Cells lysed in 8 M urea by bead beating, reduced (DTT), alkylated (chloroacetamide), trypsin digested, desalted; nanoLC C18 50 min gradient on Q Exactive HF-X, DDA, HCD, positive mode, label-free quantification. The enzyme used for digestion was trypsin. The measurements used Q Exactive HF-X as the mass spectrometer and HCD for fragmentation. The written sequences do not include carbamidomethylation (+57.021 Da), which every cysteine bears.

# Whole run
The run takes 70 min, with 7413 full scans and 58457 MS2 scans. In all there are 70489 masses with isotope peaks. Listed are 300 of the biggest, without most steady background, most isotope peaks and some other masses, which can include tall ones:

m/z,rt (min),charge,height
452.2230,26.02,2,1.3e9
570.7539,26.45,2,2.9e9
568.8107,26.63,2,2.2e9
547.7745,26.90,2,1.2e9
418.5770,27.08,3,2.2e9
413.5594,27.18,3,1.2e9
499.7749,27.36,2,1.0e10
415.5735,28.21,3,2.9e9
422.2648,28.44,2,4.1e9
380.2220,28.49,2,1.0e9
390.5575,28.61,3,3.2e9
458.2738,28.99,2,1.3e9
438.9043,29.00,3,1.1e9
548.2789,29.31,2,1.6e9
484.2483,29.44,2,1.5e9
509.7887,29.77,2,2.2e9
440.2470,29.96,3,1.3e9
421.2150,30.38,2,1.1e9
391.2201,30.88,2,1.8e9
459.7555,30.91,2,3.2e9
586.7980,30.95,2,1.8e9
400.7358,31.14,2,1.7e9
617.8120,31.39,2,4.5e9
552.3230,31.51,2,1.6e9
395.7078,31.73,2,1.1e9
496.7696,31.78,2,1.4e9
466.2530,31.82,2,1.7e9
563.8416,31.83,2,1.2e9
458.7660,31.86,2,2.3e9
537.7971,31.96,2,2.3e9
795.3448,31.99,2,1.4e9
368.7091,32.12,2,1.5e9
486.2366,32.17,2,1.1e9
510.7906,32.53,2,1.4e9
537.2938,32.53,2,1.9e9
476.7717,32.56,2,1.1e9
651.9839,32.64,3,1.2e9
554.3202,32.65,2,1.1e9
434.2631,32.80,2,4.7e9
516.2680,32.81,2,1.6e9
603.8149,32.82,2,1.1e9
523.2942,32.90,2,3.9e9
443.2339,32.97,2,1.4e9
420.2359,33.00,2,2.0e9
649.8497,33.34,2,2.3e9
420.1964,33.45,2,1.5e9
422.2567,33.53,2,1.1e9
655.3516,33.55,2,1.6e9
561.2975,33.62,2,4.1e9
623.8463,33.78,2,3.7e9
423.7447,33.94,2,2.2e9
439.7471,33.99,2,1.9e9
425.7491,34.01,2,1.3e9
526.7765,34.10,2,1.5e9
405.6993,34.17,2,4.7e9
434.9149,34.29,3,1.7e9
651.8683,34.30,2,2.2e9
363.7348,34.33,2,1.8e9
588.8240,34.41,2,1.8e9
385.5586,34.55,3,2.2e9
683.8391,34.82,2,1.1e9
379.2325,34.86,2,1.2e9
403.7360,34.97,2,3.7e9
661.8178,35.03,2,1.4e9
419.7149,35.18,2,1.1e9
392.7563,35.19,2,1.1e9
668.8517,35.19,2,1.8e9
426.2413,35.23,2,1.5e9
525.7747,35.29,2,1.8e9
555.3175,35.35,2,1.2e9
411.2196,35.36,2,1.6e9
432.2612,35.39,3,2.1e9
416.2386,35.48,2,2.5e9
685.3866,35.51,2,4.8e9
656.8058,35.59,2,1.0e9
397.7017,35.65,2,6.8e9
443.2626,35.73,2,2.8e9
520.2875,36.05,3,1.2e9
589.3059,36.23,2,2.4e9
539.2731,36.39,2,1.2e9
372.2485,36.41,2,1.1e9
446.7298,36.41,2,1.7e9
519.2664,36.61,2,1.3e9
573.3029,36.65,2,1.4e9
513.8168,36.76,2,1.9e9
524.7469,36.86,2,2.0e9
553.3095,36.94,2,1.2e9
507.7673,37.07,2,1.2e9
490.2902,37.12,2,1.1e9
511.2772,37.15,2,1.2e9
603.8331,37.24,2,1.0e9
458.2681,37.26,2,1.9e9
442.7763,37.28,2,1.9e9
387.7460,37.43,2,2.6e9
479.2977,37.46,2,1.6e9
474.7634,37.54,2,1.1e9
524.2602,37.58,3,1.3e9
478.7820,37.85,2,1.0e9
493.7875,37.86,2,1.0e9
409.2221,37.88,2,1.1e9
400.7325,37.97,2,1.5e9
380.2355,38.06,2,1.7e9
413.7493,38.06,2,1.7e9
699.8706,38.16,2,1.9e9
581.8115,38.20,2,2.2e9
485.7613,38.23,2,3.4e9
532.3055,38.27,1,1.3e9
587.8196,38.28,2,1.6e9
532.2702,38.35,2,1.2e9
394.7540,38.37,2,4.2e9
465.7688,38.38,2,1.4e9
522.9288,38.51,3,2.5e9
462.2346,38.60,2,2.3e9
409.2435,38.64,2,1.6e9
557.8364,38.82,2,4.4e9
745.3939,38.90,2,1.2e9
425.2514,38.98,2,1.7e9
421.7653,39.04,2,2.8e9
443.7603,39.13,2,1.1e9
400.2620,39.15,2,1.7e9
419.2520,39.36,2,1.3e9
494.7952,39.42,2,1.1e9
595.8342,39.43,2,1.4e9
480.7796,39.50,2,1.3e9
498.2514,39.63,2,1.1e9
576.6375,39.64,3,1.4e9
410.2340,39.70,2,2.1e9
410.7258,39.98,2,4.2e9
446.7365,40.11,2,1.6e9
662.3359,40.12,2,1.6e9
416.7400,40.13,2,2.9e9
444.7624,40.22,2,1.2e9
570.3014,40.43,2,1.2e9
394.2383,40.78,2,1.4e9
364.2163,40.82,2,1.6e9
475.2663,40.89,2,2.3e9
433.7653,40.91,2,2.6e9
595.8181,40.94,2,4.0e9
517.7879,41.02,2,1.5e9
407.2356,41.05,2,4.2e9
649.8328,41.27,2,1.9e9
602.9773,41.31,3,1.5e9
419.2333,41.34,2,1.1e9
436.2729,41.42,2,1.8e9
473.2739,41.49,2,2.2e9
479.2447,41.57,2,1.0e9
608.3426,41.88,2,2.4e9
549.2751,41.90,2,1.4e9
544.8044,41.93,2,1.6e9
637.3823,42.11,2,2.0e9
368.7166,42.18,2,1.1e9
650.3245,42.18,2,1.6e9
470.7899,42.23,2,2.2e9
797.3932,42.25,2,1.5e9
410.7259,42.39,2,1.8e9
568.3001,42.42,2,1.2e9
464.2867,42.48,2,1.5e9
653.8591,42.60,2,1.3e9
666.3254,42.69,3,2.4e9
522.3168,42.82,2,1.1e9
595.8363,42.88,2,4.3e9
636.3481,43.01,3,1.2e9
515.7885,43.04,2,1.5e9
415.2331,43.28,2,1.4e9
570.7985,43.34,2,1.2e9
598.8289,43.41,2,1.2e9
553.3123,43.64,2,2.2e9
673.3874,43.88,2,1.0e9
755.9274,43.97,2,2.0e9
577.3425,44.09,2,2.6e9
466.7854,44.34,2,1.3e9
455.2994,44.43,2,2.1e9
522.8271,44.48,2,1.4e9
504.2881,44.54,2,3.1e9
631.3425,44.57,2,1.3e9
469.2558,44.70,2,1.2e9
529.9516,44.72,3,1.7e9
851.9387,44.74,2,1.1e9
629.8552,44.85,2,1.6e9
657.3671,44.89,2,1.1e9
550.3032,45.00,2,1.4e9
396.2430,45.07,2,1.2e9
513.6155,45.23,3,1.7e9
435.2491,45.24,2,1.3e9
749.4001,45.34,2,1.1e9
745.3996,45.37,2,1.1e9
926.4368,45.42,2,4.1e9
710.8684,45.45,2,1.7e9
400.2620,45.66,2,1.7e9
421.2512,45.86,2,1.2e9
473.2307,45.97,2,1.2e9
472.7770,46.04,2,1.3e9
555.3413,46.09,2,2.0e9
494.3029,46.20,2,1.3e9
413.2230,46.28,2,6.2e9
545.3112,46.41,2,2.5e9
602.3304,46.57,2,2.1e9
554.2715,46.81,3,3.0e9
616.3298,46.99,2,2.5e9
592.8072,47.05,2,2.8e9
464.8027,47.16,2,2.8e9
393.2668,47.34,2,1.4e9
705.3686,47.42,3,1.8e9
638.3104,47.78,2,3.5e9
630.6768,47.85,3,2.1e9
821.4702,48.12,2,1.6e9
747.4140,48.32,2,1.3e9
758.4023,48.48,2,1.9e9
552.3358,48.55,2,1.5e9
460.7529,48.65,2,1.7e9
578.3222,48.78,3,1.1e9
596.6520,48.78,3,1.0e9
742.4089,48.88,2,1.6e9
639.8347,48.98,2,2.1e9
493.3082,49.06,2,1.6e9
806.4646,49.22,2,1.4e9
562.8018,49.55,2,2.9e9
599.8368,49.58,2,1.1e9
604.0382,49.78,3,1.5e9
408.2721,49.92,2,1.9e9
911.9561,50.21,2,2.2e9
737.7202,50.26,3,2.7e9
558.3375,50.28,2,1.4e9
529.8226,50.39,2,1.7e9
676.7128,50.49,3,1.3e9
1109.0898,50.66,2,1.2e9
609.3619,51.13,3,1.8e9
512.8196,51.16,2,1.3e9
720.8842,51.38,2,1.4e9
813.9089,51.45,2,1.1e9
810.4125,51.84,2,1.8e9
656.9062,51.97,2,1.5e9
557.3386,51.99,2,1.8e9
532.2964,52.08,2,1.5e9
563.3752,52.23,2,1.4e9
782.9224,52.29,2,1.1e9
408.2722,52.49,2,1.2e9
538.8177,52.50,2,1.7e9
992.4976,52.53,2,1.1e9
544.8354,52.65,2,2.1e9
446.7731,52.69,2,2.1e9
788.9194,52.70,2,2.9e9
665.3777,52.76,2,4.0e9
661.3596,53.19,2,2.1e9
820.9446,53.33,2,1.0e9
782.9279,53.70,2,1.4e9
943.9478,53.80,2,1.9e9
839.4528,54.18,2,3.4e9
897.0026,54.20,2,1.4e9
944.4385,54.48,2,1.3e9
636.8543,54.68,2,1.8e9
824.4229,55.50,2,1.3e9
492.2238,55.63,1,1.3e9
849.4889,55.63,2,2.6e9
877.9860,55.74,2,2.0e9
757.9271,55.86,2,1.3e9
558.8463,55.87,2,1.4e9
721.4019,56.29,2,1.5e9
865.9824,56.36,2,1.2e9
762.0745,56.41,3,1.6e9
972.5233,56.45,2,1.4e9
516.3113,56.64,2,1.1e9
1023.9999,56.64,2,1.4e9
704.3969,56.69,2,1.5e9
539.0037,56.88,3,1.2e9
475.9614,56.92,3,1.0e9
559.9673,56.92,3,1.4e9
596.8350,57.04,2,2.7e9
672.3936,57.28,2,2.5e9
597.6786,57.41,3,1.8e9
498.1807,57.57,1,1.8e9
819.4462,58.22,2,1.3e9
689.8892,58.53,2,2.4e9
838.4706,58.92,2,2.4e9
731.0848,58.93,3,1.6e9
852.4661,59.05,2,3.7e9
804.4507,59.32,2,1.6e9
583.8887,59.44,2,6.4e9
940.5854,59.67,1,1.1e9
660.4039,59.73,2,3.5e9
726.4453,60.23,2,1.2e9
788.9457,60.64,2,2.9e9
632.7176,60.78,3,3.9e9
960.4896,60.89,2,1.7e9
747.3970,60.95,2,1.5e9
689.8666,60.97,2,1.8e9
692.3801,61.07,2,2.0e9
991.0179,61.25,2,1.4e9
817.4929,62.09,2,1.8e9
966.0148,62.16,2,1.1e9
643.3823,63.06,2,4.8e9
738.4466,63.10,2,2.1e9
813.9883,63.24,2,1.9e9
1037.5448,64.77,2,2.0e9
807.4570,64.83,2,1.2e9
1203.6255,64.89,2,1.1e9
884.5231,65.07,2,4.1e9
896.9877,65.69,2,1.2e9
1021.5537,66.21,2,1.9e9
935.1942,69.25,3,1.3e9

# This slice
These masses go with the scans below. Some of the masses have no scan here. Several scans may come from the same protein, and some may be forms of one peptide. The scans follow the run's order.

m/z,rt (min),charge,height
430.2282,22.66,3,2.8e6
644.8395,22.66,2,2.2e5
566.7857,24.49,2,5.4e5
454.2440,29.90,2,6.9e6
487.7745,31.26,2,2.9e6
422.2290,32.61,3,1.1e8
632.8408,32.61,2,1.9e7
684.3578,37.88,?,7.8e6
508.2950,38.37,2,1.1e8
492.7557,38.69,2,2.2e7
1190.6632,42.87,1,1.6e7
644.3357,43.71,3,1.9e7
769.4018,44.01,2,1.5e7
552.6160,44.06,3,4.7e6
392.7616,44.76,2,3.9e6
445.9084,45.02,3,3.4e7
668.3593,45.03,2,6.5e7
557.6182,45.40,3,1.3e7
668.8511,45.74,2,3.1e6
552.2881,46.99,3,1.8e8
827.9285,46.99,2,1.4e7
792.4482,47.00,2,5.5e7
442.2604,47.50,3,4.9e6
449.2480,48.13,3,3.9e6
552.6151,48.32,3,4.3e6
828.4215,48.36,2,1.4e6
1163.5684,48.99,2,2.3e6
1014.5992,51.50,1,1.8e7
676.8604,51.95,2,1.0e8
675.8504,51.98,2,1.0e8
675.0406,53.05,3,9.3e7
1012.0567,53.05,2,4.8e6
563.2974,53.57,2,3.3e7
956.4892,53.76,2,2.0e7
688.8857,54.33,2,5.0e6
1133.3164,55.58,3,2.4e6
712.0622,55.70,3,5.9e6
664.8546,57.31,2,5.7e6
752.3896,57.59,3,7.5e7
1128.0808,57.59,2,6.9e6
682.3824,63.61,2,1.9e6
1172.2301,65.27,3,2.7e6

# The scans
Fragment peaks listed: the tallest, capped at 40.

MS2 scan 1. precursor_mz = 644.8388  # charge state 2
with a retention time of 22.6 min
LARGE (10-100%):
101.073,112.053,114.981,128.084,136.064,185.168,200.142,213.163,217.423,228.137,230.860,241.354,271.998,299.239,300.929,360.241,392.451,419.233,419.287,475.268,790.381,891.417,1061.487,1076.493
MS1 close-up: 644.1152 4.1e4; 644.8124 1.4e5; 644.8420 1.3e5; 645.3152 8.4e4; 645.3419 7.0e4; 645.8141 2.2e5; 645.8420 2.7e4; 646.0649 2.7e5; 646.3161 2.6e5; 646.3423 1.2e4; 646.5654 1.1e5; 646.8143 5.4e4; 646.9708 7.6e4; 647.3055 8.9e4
Peptide: LVGQTADEN(+0.98)GKR
How sure: very likely, 90%
Close rivals: none close
Source protein: Probable glycine dehydrogenase (decarboxylating) subunit 1 (gcvPA, A0A1D2LBI4)
Peaks accounted for: imm Q 101.073, a2 185.168, b2 213.163, y3 360.241, y4 475.268, y7 790.381, y8 891.417

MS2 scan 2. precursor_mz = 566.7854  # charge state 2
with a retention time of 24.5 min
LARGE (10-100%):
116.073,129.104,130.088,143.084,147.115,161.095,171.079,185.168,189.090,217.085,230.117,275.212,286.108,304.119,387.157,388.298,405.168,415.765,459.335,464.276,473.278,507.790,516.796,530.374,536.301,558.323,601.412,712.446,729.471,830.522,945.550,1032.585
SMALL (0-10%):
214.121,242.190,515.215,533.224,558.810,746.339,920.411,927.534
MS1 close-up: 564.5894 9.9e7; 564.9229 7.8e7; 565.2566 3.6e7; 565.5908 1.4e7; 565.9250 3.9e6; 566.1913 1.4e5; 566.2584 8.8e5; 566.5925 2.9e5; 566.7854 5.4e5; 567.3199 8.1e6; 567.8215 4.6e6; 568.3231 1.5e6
Peptide: none found

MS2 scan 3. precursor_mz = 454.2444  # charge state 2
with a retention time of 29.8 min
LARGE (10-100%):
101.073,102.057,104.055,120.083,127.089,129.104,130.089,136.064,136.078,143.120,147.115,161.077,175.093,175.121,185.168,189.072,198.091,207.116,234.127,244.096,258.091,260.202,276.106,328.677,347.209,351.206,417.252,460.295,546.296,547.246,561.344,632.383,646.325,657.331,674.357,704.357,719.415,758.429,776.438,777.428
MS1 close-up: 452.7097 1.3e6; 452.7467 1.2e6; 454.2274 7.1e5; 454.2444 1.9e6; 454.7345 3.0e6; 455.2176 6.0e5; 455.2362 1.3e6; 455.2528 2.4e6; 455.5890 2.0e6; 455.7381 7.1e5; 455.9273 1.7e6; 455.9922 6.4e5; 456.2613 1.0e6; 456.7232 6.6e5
Peptide: MGSATLATR
How sure: near certain, 99%
Close rivals: none close
Source protein: Bifunctional glyoxylate/hydroxypyruvate reductase B (CNY62_03675, A0A1D2LQ16)
Peaks accounted for: imm M 104.055, a2 161.077, y1 175.121, b2 189.072, b3 276.106, y3 347.209, y7-H2O^2 351.206, y4 460.295, y5 561.344, y6 632.383, y7 719.415, y8-H2O 758.429, y8 776.438

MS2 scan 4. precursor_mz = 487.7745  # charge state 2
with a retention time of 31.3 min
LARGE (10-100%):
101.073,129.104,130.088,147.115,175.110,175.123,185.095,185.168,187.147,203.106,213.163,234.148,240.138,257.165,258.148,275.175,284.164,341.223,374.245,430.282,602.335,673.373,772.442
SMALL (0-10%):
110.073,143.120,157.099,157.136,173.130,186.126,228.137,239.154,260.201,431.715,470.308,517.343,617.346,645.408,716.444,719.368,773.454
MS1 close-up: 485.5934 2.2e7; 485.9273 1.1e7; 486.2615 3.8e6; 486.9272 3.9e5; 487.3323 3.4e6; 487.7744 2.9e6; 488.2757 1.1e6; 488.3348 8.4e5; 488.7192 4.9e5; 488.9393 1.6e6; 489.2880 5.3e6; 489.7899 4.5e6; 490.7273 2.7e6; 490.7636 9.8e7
Peptide: TTVAGDAIAR
How sure: very likely, 90%
Close rivals: none close
Source protein: Methionine--tRNA ligase (metS, A0A1D2KGM5)
Peaks accounted for: a2 175.110, y1 175.123, b2-H2O 185.095, b2 203.106, internal VAG 228.137, b3-H2O 284.164, y4 430.282, y6 602.335, y7 673.373, y8 772.442

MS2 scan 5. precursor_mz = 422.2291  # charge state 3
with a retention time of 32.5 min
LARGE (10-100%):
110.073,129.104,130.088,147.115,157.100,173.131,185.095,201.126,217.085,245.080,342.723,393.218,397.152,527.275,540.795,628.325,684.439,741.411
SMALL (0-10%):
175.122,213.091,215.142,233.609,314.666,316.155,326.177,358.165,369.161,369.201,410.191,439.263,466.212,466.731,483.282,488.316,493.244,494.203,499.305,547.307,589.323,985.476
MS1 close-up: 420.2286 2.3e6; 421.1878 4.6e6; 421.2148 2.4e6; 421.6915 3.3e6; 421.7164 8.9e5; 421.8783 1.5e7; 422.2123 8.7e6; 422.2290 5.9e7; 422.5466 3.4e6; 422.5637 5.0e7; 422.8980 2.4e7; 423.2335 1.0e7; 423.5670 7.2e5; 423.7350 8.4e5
Peptide: SPDSGHPVELVK
How sure: near certain, 99%
Close rivals: none close
Source protein: Methionine--tRNA ligase (metS, A0A1D2KGM5)
Peaks accounted for: imm H 110.073, y1-H2O 129.104, y1-NH3 130.088, y1 147.115, a2 157.100, b2 185.095, internal PVE 326.177, y6^2 342.723, y11^3 393.218, internal DSGH 397.152, internal PVEL 439.263, y9^2 483.282, y4 488.316, internal PDSGH 494.203, y10^2 540.795, y11^2 589.323, y6 684.439

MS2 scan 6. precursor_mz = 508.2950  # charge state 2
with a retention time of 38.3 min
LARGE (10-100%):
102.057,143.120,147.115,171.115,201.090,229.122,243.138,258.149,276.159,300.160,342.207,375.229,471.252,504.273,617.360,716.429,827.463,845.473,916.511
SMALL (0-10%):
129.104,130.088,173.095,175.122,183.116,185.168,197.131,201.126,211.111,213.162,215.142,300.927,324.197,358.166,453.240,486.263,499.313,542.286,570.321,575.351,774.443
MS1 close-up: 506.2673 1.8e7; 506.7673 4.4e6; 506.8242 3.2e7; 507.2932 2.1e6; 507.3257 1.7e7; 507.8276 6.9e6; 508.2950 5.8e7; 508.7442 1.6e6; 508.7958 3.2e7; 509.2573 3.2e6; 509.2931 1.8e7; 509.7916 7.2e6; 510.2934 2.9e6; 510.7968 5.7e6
Peptide: VAEVIEVEK
How sure: near certain, 99%
Close rivals: none close
Source protein: Methionine--tRNA ligase (metS, A0A1D2KGM5)
Peaks accounted for: imm E 102.057, y1-H2O 129.104, y1-NH3 130.088, a2 143.120, y1 147.115, b2 171.115, internal AE-CO 173.095, internal VI-CO 185.168, internal AE 201.090, internal EV-CO 201.126, internal EV-H2O 211.111, internal VI 213.162, internal IE-CO 215.142, internal EV 229.122, internal IE 243.138, y2-H2O 258.149, y2 276.159, b3 300.160, internal EVI-H2O 324.197, internal EVI 342.207, internal EVE 358.166, y3 375.229, internal EVIE 471.252, y4-H2O 486.263, y4 504.273, y5 617.360, y6 716.429, y7-H2O 827.463, y7 845.473, y8 916.511

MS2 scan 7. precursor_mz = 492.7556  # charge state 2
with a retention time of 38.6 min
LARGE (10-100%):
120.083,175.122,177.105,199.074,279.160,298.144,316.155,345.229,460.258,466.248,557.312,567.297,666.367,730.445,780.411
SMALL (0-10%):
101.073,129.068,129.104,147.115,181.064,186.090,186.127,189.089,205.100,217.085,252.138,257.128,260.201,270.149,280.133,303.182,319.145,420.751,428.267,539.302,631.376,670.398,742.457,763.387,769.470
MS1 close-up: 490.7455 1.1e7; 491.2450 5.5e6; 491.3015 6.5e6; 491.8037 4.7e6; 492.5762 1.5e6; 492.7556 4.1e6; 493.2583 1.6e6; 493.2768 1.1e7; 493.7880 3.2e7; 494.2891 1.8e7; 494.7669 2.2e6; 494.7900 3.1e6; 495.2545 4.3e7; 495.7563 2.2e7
Peptide: GFNVTYGAR
How sure: near certain, 99%
Close rivals: none close
Source protein: Probable glycine dehydrogenase (decarboxylating) subunit 1 (gcvPA, A0A1D2LBI4)
Peaks accounted for: imm F 120.083, y1 175.122, a2 177.105, b2 205.100, y3 303.182, b3 319.145, y4 466.248, y5 567.297, y6 666.367, y7-NH3 763.387, y7 780.411

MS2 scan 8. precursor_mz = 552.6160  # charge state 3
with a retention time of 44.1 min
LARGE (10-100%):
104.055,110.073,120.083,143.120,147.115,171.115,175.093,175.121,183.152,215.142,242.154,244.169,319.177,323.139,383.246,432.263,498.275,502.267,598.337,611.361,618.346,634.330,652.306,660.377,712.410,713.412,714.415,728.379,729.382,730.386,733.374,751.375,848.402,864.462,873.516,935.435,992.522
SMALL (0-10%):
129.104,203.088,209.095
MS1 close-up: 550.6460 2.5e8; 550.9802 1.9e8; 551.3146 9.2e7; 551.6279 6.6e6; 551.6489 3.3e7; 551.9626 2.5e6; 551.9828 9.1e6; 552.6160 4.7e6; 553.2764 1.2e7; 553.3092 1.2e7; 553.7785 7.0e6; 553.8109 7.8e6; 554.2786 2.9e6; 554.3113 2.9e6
Peptide: MAGNTLDNDILN(+0.98)HVK
How sure: very likely, 90%
Close rivals: none close
Source protein: Cell shape-determining protein MreB (mbl, A0A1D2JY36)
Peaks accounted for: imm M 104.055, imm H 110.073, y1-H2O 129.104, y1 147.115, a2 175.093, b2 203.088, y3 383.246, y4 498.275, y5 611.361

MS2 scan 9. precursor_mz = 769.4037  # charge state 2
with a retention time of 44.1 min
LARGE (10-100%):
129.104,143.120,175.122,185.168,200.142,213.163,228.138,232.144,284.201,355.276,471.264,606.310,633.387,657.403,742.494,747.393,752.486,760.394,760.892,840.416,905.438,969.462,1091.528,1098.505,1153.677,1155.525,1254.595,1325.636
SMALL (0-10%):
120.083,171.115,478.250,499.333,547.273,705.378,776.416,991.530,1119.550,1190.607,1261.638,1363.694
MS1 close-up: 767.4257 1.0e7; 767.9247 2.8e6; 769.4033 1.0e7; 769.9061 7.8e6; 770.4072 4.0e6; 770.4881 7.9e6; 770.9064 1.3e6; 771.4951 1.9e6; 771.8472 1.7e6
Peptide: VLAVGEEAYQM(+15.99)VGR
How sure: very likely, 90%
Close rivals: none close
Source protein: Cell shape-determining protein MreB (mbl, A0A1D2JY36)
Peaks accounted for: internal AV-CO 143.120, internal AV 171.115, y1 175.122, a2 185.168, b2 213.163, internal AVG 228.138, y2 232.144, b3 284.201, y4 478.250, y5 606.310, y6-CH4SO 705.378, precursor-H2O^2 760.394, precursor-NH3^2 760.892, y7-CH4SO 776.416, y7 840.416, y8 969.462, y10-CH4SO 1091.528, y9 1098.505, y10 1155.525, y11 1254.595, y12-CH4SO 1261.638, y12 1325.636

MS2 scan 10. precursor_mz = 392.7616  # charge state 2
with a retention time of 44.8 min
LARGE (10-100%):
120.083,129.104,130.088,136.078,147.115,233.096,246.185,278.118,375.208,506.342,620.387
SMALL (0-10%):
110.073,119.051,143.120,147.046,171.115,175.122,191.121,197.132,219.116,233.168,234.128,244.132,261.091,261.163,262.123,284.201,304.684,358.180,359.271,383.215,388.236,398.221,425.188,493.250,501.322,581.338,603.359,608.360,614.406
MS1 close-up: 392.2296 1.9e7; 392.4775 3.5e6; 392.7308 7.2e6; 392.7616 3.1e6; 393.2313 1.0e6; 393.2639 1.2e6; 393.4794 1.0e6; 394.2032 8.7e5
Peptide: GLLLAAAR
How sure: toss-up, 60%
Close rivals: none close
Source protein: Bifunctional glyoxylate/hydroxypyruvate reductase B (CNY62_03675, A0A1D2LQ16), if the peptide is right
Peaks accounted for: a2 143.120, b2 171.115, y1 175.122, b3 284.201, y4 388.236, y5 501.322, y6 614.406

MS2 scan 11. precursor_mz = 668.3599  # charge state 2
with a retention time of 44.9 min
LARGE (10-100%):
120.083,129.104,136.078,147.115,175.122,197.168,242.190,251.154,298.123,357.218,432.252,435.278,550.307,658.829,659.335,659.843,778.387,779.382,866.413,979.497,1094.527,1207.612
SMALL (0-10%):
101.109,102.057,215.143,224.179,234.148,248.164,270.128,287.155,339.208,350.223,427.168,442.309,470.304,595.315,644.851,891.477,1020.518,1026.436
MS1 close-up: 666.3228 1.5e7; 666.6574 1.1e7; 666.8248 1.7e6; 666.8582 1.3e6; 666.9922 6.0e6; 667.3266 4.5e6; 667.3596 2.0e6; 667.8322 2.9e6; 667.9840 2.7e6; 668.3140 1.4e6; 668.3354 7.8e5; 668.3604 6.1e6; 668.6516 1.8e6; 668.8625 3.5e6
Peptide: KLDISNDDFIR
How sure: near certain, 99%
Close rivals: none close
Source protein: Methionine--tRNA ligase (metS, A0A1D2KGM5)
Peaks accounted for: a1 101.109, imm F 120.083, y1 175.122, b2-H2O 224.179, b2 242.190, b3-H2O 339.208, b3 357.218, y3 435.278, a4 442.309, b4 470.304, y4 550.307, precursor-NH3^2 659.843, y6 779.382, y7 866.413, y8 979.497, y9 1094.527, y10 1207.612

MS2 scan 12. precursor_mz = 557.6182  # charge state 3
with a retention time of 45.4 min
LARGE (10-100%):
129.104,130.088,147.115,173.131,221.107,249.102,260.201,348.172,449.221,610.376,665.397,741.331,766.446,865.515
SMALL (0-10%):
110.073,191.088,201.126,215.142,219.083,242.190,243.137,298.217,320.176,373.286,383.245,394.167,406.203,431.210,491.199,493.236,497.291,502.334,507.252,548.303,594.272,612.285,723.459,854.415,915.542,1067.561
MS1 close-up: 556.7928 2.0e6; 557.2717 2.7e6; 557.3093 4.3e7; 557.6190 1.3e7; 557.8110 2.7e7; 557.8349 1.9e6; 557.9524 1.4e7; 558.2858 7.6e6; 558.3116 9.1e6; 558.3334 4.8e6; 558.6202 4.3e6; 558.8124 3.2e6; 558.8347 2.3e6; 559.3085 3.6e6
Peptide: M(+15.99)AGNTLDNDILNHVK
How sure: near certain, 99%
Close rivals: none close
Source protein: Cell shape-determining protein MreB (mbl, A0A1D2JY36)
Peaks accounted for: imm H 110.073, y1-H2O 129.104, y1-NH3 130.088, y1 147.115, a2 191.088, b2 219.083, y3 383.245, b5 491.199, y4 497.291, y5 610.376, y6 723.459, y9 1067.561

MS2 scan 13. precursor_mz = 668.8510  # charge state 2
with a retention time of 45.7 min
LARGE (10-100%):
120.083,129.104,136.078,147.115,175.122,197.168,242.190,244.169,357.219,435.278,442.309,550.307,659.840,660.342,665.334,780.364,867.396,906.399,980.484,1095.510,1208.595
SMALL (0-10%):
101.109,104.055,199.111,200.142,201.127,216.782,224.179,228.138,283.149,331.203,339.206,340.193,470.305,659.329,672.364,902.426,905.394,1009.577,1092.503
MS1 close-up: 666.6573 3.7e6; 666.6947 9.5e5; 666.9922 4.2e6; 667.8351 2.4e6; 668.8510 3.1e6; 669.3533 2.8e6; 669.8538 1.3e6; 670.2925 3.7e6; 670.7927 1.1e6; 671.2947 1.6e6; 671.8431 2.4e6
Relative to scan 11, this peptide measures about 0.98 Da heavier. Shared peaks include that scan's b2, b3, b4, y1, y3 and y4. Moved by the same mass: scan 11's y6 to 780.364, y7 to 867.396, y8 to 980.484, y9 to 1095.510, y10 to 1208.595.
Peptide: KLDISN(+0.98)DDFIR
How sure: near certain, 99%
Close rivals: none close
Source protein: Methionine--tRNA ligase (metS, A0A1D2KGM5)
Peaks accounted for: a1 101.109, imm F 120.083, y1 175.122, internal IS 201.127, b2-H2O 224.179, b2 242.190, b3-H2O 339.206, b3-NH3 340.193, b3 357.219, y3 435.278, a4 442.309, b4 470.305, y4 550.307, precursor-H2O^2 659.840, precursor-NH3^2 660.342, y5 665.334, b6 672.364, y6 780.364, y7 867.396, b8 902.426, y8 980.484, y9 1095.510, y10 1208.595

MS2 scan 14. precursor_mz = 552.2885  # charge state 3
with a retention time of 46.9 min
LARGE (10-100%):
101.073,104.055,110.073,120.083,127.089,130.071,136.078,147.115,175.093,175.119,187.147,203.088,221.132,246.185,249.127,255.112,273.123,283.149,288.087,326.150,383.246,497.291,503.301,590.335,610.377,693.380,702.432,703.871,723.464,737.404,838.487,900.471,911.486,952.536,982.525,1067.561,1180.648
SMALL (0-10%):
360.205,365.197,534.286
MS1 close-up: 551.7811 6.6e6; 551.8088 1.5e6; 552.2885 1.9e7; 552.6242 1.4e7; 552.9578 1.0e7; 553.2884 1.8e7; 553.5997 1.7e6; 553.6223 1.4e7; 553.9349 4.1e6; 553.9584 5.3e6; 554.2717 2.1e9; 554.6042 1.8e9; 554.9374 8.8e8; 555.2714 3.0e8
Compared with scan 8, the neutral mass is about 0.98 Da lighter. The peaks in common include that scan's b2, y1 and y3. Shifted by that mass: that scan's y4 to 497.291, y5 to 610.377.
Peptide: MAGNTLDNDILNHVK
How sure: near certain, 99%
Close rivals: none close
Source protein: Cell shape-determining protein MreB (mbl, A0A1D2JY36)
Peaks accounted for: imm M 104.055, imm H 110.073, y1 147.115, a2 175.093, b2 203.088, y2 246.185, internal GNT-H2O 255.112, internal GNT 273.123, internal LNH 365.197, y3 383.246, y4 497.291, y9^2 534.286, y5 610.377, y6 723.464, y7 838.487, y8 952.536, y9 1067.561, y10 1180.648

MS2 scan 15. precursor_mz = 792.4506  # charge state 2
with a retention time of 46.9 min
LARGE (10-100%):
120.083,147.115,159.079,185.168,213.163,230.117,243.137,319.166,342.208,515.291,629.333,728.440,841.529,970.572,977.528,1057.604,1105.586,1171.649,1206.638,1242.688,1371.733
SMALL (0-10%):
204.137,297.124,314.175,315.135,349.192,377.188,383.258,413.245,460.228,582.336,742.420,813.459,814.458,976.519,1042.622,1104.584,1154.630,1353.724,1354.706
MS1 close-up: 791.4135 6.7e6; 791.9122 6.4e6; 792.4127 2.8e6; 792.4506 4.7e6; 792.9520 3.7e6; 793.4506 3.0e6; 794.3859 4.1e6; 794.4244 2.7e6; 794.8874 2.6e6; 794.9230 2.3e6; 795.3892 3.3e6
Peptide: VIEANSELPNGSLIK
How sure: near certain, 99%
Close rivals: none close
Source protein: Methionine--tRNA ligase (metS, A0A1D2KGM5)
Peaks accounted for: y1 147.115, a2 185.168, b2 213.163, internal IE 243.137, internal EAN-H2O 297.124, internal IEA 314.175, internal EAN 315.135, b3 342.208, b4 413.245, internal PNGSLI 582.336, y7 728.440, y8 841.529, y9 970.572, y10 1057.604, y11-NH3 1154.630, y11 1171.649, y12 1242.688, y13-H2O 1353.724, y13-NH3 1354.706, y13 1371.733

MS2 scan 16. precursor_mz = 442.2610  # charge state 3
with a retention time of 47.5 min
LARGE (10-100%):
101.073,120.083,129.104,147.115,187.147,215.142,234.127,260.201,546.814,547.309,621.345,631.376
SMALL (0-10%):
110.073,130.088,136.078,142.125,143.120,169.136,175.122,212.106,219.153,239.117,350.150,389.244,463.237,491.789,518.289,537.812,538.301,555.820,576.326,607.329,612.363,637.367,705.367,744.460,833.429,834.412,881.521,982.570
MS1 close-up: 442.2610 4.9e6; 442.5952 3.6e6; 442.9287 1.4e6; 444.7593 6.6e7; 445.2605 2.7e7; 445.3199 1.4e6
Peptide: TIQTHLLEELK
How sure: near certain, 99%
Close rivals: none close
Source protein: Bifunctional glyoxylate/hydroxypyruvate reductase B (CNY62_03675, A0A1D2LQ16)
Peaks accounted for: imm Q 101.073, imm H 110.073, y1-H2O 129.104, y1-NH3 130.088, y1 147.115, a2 187.147, b2 215.142, internal TH 239.117, y2 260.201, y3 389.244, y8^2 491.789, y4 518.289, y9-H2O^2 546.814, y9-NH3^2 547.309, y9^2 555.820, y10^2 612.363, y5 631.376, y6 744.460, y7 881.521, y8 982.570

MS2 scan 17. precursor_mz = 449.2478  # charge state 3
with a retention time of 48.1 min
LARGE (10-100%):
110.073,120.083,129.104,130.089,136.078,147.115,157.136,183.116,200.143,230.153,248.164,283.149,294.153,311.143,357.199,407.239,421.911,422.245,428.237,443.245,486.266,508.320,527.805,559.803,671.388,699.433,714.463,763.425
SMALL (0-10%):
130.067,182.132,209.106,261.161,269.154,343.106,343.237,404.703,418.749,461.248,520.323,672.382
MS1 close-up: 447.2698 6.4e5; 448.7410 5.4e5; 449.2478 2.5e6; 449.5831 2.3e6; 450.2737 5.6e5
Peptide: QVFAHGWLLM(+15.99)K
How sure: near certain, 99%
Close rivals: none close
Source protein: Methionine--tRNA ligase (metS, A0A1D2KGM5)
Peaks accounted for: imm H 110.073, imm F 120.083, y1-H2O 129.104, y1-NH3 130.089, y1 147.115, a2 200.143, internal AH 209.106, y2-CH4SO 230.153, b5-H2O^2 283.149, y2 294.153, y3-CH4SO 343.237, b3-H2O 357.199, b7-H2O^2 404.703, y3 407.239, b4-H2O 428.237, precursor-H2O^3 443.245, b8-H2O^2 461.248, y8^2 486.266, y4 520.323, y9-CH4SO^2 527.805, y9^2 559.803, y6-CH4SO 699.433, y6 763.425

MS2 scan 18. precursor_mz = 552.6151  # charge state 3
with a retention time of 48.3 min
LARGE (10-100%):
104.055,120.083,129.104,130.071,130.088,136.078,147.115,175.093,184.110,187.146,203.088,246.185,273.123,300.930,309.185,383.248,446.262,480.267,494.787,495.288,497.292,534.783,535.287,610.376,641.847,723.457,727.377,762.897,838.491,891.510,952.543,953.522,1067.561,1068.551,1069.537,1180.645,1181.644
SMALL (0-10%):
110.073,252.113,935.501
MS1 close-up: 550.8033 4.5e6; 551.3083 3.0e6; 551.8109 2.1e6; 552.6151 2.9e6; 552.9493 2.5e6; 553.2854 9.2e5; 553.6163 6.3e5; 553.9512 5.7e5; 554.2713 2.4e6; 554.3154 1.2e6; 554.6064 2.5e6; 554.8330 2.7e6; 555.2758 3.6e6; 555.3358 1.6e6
Same precursor as scan 8, but 4 min later. A modification may sit on another residue here, which would move the fragments between the two sites. Shared peaks include scan 8's b2, y1 and y3.
Peptide: MAGNTLDN(+0.98)DILNHVK
How sure: very likely, 90%
Close rivals: none close
Source protein: Cell shape-determining protein MreB (mbl, A0A1D2JY36)
Peaks accounted for: imm M 104.055, imm H 110.073, y1-H2O 129.104, y1-NH3 130.088, y1 147.115, a2 175.093, b2 203.088, y2 246.185, internal NH 252.113, internal GNT 273.123, y3 383.248, y4-NH3 480.267, y4 497.292, y9^2 534.783, y5 610.376, y11^2 641.847, y6 723.457, y13^2 727.377, y14^2 762.897, y7 838.491, y8-H2O 935.501, y8 953.522, y9 1068.551, y10 1181.644

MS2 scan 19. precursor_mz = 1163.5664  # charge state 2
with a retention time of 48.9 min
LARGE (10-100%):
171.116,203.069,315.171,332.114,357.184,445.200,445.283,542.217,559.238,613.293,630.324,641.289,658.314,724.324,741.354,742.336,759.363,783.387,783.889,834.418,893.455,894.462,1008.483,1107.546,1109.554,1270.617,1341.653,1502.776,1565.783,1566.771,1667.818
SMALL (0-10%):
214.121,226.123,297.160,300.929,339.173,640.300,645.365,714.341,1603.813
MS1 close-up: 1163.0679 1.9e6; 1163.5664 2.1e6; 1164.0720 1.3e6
Peptide: SDELNVTPQAYVDTM(+15.99)AEGIQK picked at isotope +1
How sure: near certain, 99%
Close rivals: none close
Source protein: Methionine--tRNA ligase (metS, A0A1D2KGM5)
Peaks accounted for: internal GI 171.116, b2 203.069, internal NV 214.121, internal PQ 226.123, internal PQA 297.160, internal NVT 315.171, b3 332.114, internal ELN-H2O 339.173, internal ELN 357.184, b4 445.200, y4 445.283, b5-NH3 542.217, b5 559.238, b6-H2O 640.300, b6-NH3 641.289, y6 645.365, b6 658.314, b7-H2O 741.354, b7-NH3 742.336, b7 759.363, y14^2 783.889, y15^2 834.418, y8 893.455, y8+i 894.462, y9 1008.483, y10 1107.546, y11 1270.617, y12 1341.653, y14-CH4SO 1502.776, y14 1566.771, y15-CH4SO 1603.813, y15 1667.818

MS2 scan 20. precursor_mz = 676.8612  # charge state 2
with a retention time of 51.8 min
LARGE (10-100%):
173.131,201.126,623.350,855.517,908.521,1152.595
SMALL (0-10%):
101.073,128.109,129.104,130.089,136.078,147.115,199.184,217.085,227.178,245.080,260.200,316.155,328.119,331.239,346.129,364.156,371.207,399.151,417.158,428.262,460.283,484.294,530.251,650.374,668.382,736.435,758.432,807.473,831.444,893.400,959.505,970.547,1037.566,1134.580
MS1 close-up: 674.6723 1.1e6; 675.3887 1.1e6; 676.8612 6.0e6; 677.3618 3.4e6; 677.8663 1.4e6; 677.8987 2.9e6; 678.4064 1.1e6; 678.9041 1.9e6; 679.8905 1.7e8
Peptide: TVDETALYEALK
How sure: near certain, 99%
Close rivals: none close
Source protein: Bifunctional glyoxylate/hydroxypyruvate reductase B (CNY62_03675, A0A1D2LQ16)
Peaks accounted for: y1-H2O 129.104, y1-NH3 130.089, imm Y 136.078, y1 147.115, a2 173.131, b2 201.126, internal DE-CO 217.085, internal DE 245.080, y2 260.200, b3 316.155, internal DET-H2O 328.119, y3 331.239, internal DET 346.129, internal YEA 364.156, y4 460.283, y5 623.350, y6 736.435, y7 807.473, y8 908.521, y9 1037.566, y10-H2O 1134.580, y10 1152.595

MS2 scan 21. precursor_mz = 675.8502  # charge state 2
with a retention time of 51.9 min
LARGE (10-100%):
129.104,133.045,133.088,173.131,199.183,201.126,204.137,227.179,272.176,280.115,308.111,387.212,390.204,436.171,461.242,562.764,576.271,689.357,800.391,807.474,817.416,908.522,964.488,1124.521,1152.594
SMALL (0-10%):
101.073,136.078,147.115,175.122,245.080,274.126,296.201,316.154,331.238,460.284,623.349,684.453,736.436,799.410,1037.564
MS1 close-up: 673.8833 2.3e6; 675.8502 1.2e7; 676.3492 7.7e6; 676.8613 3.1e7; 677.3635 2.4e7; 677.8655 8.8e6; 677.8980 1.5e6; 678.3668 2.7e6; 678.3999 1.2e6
Peptide: LLCFQLDAGEGK
How sure: near certain, 99%
Close rivals: none close
Source protein: Methionine--tRNA ligase (metS, A0A1D2KGM5)
Peaks accounted for: imm Q 101.073, y1-H2O 129.104, imm C(cam) 133.045, y1 147.115, a2 199.183, y2 204.137, b2 227.179, internal LC 274.126, internal CF-CO 280.115, internal CF 308.111, y3-NH3 316.154, b3 387.212, y4 390.204, internal CFQ 436.171, y5 461.242, y10^2 562.764, y6 576.271, y7 689.357, y8-H2O 799.410, y8-NH3 800.391, y8 817.416, y9 964.488, y10 1124.521

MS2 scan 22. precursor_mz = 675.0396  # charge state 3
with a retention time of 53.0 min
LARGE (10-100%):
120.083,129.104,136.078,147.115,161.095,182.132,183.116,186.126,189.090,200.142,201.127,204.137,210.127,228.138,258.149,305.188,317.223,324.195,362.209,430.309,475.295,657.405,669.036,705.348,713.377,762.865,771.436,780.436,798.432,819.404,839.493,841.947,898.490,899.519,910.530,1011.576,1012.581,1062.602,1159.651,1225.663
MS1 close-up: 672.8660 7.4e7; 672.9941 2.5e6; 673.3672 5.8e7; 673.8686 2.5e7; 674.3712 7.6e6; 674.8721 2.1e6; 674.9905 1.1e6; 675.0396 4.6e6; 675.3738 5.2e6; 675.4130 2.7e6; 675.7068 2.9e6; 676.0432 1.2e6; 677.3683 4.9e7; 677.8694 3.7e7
Peptide: QVISGIAEYYKPEDLIGK
How sure: near certain, 99%
Close rivals: none close
Source protein: Methionine--tRNA ligase (metS, A0A1D2KGM5)
Peaks accounted for: y1-H2O 129.104, imm Y 136.078, y1 147.115, internal IS-H2O 183.116, y2-H2O 186.126, a2 200.142, internal IS 201.127, y2 204.137, b2-H2O 210.127, b2 228.138, internal ISG 258.149, y3 317.223, b3-NH3 324.195, y4 430.309, precursor-H2O^3 669.036, y12^2 713.377, y7 771.436, b8-H2O 780.436, y15^2 841.947, y16^2 898.490, y9 1062.602, y10 1225.663

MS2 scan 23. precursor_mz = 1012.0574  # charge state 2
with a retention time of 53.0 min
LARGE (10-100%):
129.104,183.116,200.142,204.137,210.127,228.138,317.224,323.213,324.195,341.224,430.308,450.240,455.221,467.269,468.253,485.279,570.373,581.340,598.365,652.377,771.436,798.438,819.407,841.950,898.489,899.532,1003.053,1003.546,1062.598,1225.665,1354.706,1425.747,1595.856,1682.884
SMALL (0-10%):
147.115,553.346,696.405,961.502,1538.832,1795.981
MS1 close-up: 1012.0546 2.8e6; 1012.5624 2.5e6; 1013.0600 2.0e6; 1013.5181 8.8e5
Same neutral mass as scan 22, at another charge and at about the same time. Shared peaks include that scan's y2, y3, y4, y7, y9, y10, y15^2 and y16^2.
Peptide: QVISGIAEYYKPEDLIGK
How sure: near certain, 99%
Close rivals: none close
Source protein: Methionine--tRNA ligase (metS, A0A1D2KGM5)
Peaks accounted for: y1-H2O 129.104, y1 147.115, a2 200.142, y2 204.137, b2-H2O 210.127, b2 228.138, y3 317.224, b3-H2O 323.213, b3-NH3 324.195, b3 341.224, y4 430.308, internal PEDL 455.221, b5-H2O 467.269, b5-NH3 468.253, b5 485.279, a6 570.373, b6-NH3 581.340, b6 598.365, b7-NH3 652.377, y7 771.436, y15^2 841.950, y16^2 898.489, y8 899.532, precursor-H2O^2 1003.053, precursor-NH3^2 1003.546, y9 1062.598, y10 1225.665, y11 1354.706, y12 1425.747, y13 1538.832, y14 1595.856, y15 1682.884, y16 1795.981

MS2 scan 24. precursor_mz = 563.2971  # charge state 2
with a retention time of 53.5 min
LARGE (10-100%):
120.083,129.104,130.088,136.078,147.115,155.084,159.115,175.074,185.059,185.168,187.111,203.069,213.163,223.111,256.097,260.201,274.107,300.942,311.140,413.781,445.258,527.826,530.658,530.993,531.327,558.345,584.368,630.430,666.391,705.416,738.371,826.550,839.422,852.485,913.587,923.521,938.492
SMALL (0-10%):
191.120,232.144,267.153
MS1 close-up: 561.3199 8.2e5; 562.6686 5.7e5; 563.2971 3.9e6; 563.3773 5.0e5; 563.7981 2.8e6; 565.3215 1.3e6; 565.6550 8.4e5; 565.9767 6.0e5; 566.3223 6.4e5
Peptide: DSAFFINVGR
How sure: near certain, 99%
Close rivals: none close
Source protein: Bifunctional glyoxylate/hydroxypyruvate reductase B (CNY62_03675, A0A1D2LQ16)
Peaks accounted for: imm F 120.083, a2 175.074, b2-H2O 185.059, b2 203.069, y2 232.144, b3-H2O 256.097, b3 274.107, y4 445.258, y5 558.345, y6 705.416, y7 852.485, y8 923.521

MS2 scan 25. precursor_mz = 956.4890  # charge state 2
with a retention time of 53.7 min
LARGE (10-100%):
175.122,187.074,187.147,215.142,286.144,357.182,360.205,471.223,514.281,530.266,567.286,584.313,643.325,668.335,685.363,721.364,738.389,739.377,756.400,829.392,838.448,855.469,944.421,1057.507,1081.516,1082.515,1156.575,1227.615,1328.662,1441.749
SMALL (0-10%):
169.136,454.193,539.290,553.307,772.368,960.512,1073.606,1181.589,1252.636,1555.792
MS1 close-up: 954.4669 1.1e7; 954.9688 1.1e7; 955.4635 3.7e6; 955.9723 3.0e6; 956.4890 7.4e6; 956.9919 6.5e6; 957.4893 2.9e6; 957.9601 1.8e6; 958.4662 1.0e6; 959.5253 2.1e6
Peptide: DAVANLTAVLN(+0.98)GEEPQNR
How sure: near certain, 99%
Close rivals: none close
Source protein: Bifunctional glyoxylate/hydroxypyruvate reductase B (CNY62_03675, A0A1D2LQ16)
Peaks accounted for: y1 175.122, b2 187.074, internal LT-CO 187.147, internal LT 215.142, b3 286.144, b4 357.182, b5 471.223, y4 514.281, b6-NH3 567.286, b6 584.313, y5 643.325, b7-NH3 668.335, b7 685.363, b8-H2O 738.389, b8-NH3 739.377, b8 756.400, y6 772.368, y7 829.392, b9-NH3 838.448, b9 855.469, y8 944.421, y9 1057.507, y10 1156.575, y11 1227.615, y12 1328.662, y13 1441.749, y14 1555.792

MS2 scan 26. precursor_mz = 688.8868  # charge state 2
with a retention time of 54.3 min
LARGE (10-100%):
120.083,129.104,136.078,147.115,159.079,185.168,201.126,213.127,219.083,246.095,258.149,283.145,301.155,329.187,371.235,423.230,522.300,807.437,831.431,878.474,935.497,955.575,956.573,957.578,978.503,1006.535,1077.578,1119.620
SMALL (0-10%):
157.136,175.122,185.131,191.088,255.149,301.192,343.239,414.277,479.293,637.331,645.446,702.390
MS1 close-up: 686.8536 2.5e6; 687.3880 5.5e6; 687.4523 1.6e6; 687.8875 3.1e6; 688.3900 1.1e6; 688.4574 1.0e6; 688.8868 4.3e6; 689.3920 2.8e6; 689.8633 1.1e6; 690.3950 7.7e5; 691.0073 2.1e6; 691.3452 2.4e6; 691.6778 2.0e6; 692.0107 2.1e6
Peptide: TGVIAGAGLDVFEK
How sure: near certain, 99%
Close rivals: none close
Source protein: Bifunctional glyoxylate/hydroxypyruvate reductase B (CNY62_03675, A0A1D2LQ16)
Peaks accounted for: imm F 120.083, y1-H2O 129.104, y1 147.115, internal IA-CO 157.136, b2 159.079, internal IA 185.131, b3 258.149, a4 343.239, b4 371.235, y3 423.230, y4 522.300, y5 637.331, y7 807.437, y8 878.474, y9 935.497, y10 1006.535, y11 1119.620
Another precursor seems to contribute: GGSVVFEVEEGLR/2 at m/z 689.37, with y1 175.122, b4 301.155, y6 702.390, y7 831.431, y8 978.503, y9 1077.578

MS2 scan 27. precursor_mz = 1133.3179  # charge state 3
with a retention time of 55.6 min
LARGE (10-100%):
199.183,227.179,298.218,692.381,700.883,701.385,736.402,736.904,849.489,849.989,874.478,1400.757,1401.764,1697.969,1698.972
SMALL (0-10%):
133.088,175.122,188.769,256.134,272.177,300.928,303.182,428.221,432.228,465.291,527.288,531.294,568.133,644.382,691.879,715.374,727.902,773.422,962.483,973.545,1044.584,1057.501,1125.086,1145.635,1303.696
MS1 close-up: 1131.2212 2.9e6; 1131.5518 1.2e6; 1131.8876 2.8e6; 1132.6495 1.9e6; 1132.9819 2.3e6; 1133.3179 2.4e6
Peptide: none found

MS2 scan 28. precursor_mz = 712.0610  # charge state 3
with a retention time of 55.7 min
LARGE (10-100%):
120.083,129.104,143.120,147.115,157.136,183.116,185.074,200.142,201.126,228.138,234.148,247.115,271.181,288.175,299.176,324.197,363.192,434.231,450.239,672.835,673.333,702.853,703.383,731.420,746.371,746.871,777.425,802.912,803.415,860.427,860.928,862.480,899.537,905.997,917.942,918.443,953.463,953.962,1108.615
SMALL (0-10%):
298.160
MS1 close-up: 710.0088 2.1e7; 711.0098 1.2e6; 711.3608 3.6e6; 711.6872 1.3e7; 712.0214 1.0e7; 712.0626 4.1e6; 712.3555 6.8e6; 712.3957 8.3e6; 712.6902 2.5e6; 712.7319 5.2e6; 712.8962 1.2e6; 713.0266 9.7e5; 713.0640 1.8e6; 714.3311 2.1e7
Peptide: (-17.03)-QVISGIAEYYKPEDLIGKK
How sure: very likely, 90%
Close rivals: none close
Source protein: Methionine--tRNA ligase (metS, A0A1D2KGM5)
Peaks accounted for: y1-H2O 129.104, y1 147.115, a2 183.116, b3 324.197, b5-H2O 450.239, y13^2 777.425, y15^2 862.480, y8 899.537, y16^2 905.997

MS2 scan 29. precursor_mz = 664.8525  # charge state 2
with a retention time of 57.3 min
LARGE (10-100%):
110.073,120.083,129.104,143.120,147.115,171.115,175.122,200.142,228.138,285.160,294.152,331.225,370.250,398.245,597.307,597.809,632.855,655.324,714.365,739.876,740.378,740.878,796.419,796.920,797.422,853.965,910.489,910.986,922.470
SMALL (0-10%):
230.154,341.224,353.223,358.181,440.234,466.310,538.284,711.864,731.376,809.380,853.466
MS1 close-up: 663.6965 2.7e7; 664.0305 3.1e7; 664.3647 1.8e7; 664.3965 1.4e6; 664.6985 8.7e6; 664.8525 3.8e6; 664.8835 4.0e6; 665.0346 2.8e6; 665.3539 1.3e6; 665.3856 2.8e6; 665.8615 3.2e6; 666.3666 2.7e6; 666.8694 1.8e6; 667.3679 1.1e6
Peptide: (-17.03)-QVFAHGWLLM(+15.99)K
How sure: very likely, 90%
Close rivals: none close
Source protein: Methionine--tRNA ligase (metS, A0A1D2KGM5)
Peaks accounted for: imm H 110.073, imm F 120.083, y1-H2O 129.104, y1 147.115, y2-CH4SO 230.154, y2 294.152, b3 358.181, precursor-CH4SO^2 632.855, b7 809.380, b8 922.470

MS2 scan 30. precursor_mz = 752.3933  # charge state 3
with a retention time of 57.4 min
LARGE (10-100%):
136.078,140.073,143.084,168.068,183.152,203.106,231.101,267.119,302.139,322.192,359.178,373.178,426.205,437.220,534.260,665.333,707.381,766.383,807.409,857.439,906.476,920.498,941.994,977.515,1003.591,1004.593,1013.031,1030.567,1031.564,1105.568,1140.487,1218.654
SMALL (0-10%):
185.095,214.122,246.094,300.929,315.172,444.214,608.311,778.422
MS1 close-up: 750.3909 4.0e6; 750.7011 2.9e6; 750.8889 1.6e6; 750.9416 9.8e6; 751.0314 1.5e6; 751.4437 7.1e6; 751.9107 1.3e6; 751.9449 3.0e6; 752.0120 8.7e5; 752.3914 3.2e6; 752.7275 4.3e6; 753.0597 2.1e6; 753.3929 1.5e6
Peptide: TEAAAVEVEHLPEITIDDFR
How sure: near certain, 99%
Close rivals: none close
Source protein: Methionine--tRNA ligase (metS, A0A1D2KGM5)
Peaks accounted for: internal AA 143.084, a2 203.106, internal AAA 214.122, b2 231.101, b3 302.139, y2 322.192, b4 373.178, b5-H2O 426.205, y3 437.220, b5 444.214, y5 665.333, y6 766.383, y15^2 906.476, y16^2 941.994, y17^2 977.515, y18^2 1013.031, y9 1105.568, y10 1218.654

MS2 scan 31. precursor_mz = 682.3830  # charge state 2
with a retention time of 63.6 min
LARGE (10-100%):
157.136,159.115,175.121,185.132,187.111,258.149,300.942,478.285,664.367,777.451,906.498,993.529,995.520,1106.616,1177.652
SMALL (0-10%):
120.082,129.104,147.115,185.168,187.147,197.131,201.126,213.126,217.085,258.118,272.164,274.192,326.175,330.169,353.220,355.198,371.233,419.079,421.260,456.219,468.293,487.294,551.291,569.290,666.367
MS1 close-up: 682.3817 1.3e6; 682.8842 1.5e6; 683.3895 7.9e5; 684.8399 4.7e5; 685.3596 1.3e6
Peptide: SVALSELWGFVR
How sure: near certain, 99%
Close rivals: none close
Source protein: Methionine--tRNA ligase (metS, A0A1D2KGM5)
Peaks accounted for: imm F 120.082, internal AL-CO 157.136, a2 159.115, y1 175.121, internal AL 185.132, b2 187.111, internal LS 201.126, internal SE 217.085, b3 258.149, internal ALS 272.164, y2 274.192, internal LSE 330.169, b4-H2O 353.220, b4 371.233, y3 421.260, y4 478.285, y5 664.367, y6 777.451, y7 906.498, y8 993.529, y9 1106.616, y10 1177.652

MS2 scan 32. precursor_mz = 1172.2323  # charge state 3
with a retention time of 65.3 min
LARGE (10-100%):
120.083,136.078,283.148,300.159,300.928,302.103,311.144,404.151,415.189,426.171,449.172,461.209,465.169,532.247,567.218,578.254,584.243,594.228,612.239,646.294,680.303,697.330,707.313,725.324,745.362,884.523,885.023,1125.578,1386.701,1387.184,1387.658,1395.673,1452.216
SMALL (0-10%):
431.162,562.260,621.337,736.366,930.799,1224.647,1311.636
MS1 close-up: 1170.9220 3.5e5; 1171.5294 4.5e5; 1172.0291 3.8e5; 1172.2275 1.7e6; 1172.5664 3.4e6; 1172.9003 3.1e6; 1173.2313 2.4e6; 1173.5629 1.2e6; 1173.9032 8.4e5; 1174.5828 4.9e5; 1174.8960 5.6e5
Peptide: YFDGEIPAYEANVTEFDESLVNFKDEMTIK
How sure: very likely, 90%
Close rivals: none close
Source protein: Methionine--tRNA ligase (metS, A0A1D2KGM5)
Peaks accounted for: imm F 120.083, imm Y 136.078, a2 283.148, internal GEI 300.159, internal DGE 302.103, b2 311.144, internal DGEI 415.189, b3 426.171, internal FDGE 449.172, internal PAYE 461.209, internal PAYEA 532.247, a5 584.243, b5-H2O 594.228, b5 612.239, y5 621.337, internal PAYEAN 646.294, a6 697.330, b6-H2O 707.313, b6 725.324, y6 736.366, y9 1125.578, y10 1224.647, y22^2 1311.636, y24^2 1395.673, y25^2 1452.216

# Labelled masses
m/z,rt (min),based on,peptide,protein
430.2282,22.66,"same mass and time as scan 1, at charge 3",LVGQTADEN(+0.98)GKR,gcvPA
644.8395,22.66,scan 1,LVGQTADEN(+0.98)GKR,gcvPA
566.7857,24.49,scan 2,unknown,-
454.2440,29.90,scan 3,MGSATLATR,Bifunctional glyoxylate/hydroxypyruvate reductase B (A0A1D2LQ16)
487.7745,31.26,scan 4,TTVAGDAIAR,metS
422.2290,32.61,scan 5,SPDSGHPVELVK,metS
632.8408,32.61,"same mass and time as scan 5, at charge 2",SPDSGHPVELVK,metS
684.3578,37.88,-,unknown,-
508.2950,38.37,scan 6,VAEVIEVEK,metS
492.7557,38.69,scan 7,GFNVTYGAR,gcvPA
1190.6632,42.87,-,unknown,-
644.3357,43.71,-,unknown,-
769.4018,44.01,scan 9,VLAVGEEAYQM(+15.99)VGR,mbl
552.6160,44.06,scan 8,MAGNTLDNDILN(+0.98)HVK,mbl
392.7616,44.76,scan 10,GLLLAAAR (uncertain),"Bifunctional glyoxylate/hydroxypyruvate reductase B (A0A1D2LQ16), if the peptide is right"
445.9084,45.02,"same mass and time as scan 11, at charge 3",KLDISNDDFIR,metS
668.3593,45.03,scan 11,KLDISNDDFIR,metS
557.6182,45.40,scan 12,M(+15.99)AGNTLDNDILNHVK,mbl
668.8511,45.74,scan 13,KLDISN(+0.98)DDFIR,metS
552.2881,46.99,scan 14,MAGNTLDNDILNHVK,mbl
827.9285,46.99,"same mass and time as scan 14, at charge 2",MAGNTLDNDILNHVK,mbl
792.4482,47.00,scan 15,VIEANSELPNGSLIK,metS
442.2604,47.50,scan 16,TIQTHLLEELK,Bifunctional glyoxylate/hydroxypyruvate reductase B (A0A1D2LQ16)
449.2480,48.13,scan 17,QVFAHGWLLM(+15.99)K,metS
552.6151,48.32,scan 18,MAGNTLDN(+0.98)DILNHVK,mbl
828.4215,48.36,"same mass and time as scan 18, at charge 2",MAGNTLDN(+0.98)DILNHVK,mbl
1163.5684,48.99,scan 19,SDELNVTPQAYVDTM(+15.99)AEGIQK picked at isotope +1,metS
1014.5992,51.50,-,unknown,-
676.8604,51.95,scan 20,TVDETALYEALK,Bifunctional glyoxylate/hydroxypyruvate reductase B (A0A1D2LQ16)
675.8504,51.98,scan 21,LLCFQLDAGEGK,metS
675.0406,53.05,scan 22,QVISGIAEYYKPEDLIGK,metS
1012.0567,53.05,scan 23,QVISGIAEYYKPEDLIGK,metS
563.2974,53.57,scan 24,DSAFFINVGR,Bifunctional glyoxylate/hydroxypyruvate reductase B (A0A1D2LQ16)
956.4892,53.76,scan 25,DAVANLTAVLN(+0.98)GEEPQNR,Bifunctional glyoxylate/hydroxypyruvate reductase B (A0A1D2LQ16)
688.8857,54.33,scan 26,TGVIAGAGLDVFEK,Bifunctional glyoxylate/hydroxypyruvate reductase B (A0A1D2LQ16)
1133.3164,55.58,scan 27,unknown,-
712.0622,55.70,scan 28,(-17.03)-QVISGIAEYYKPEDLIGKK,metS
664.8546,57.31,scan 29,(-17.03)-QVFAHGWLLM(+15.99)K,metS
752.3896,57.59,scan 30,TEAAAVEVEHLPEITIDDFR,metS
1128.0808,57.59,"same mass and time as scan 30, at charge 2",TEAAAVEVEHLPEITIDDFR,metS
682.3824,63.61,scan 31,SVALSELWGFVR,metS
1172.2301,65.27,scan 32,YFDGEIPAYEANVTEFDESLVNFKDEMTIK,metS

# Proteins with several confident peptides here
- Scans 1 and 7: 2 peptides of Probable glycine dehydrogenase (decarboxylating) subunit 1 (gcvPA, A0A1D2LBI4). These scans cover residues 296-307 and 374-382 of its 448 residues.
- Scans 3, 16, 20, 24, 25 and 26: 6 peptides of Bifunctional glyoxylate/hydroxypyruvate reductase B (CNY62_03675, A0A1D2LQ16). These scans cover residues 9-19, 231-240, 243-268, 289-297 and 303-320 of its 322 residues. Scan 10 may belong here too.
- Scans 4, 5, 6, 11, 13, 15, 17, 19, 21, 22, 23, 28, 29, 30, 31 and 32: 13 peptides of Methionine--tRNA ligase (metS, A0A1D2KGM5). These scans cover residues 28-37, 63-83, 87-97, 158-169, 298-308, 381-410, 421-432, 546-565, 571-579, 586-597, 600-618 and 650-664 of its 664 residues.
- Scans 8, 9, 12, 14 and 18: 2 peptides of Cell shape-determining protein MreB (mbl, A0A1D2JY36). These scans cover residues 40-53 and 176-190 of its 327 residues.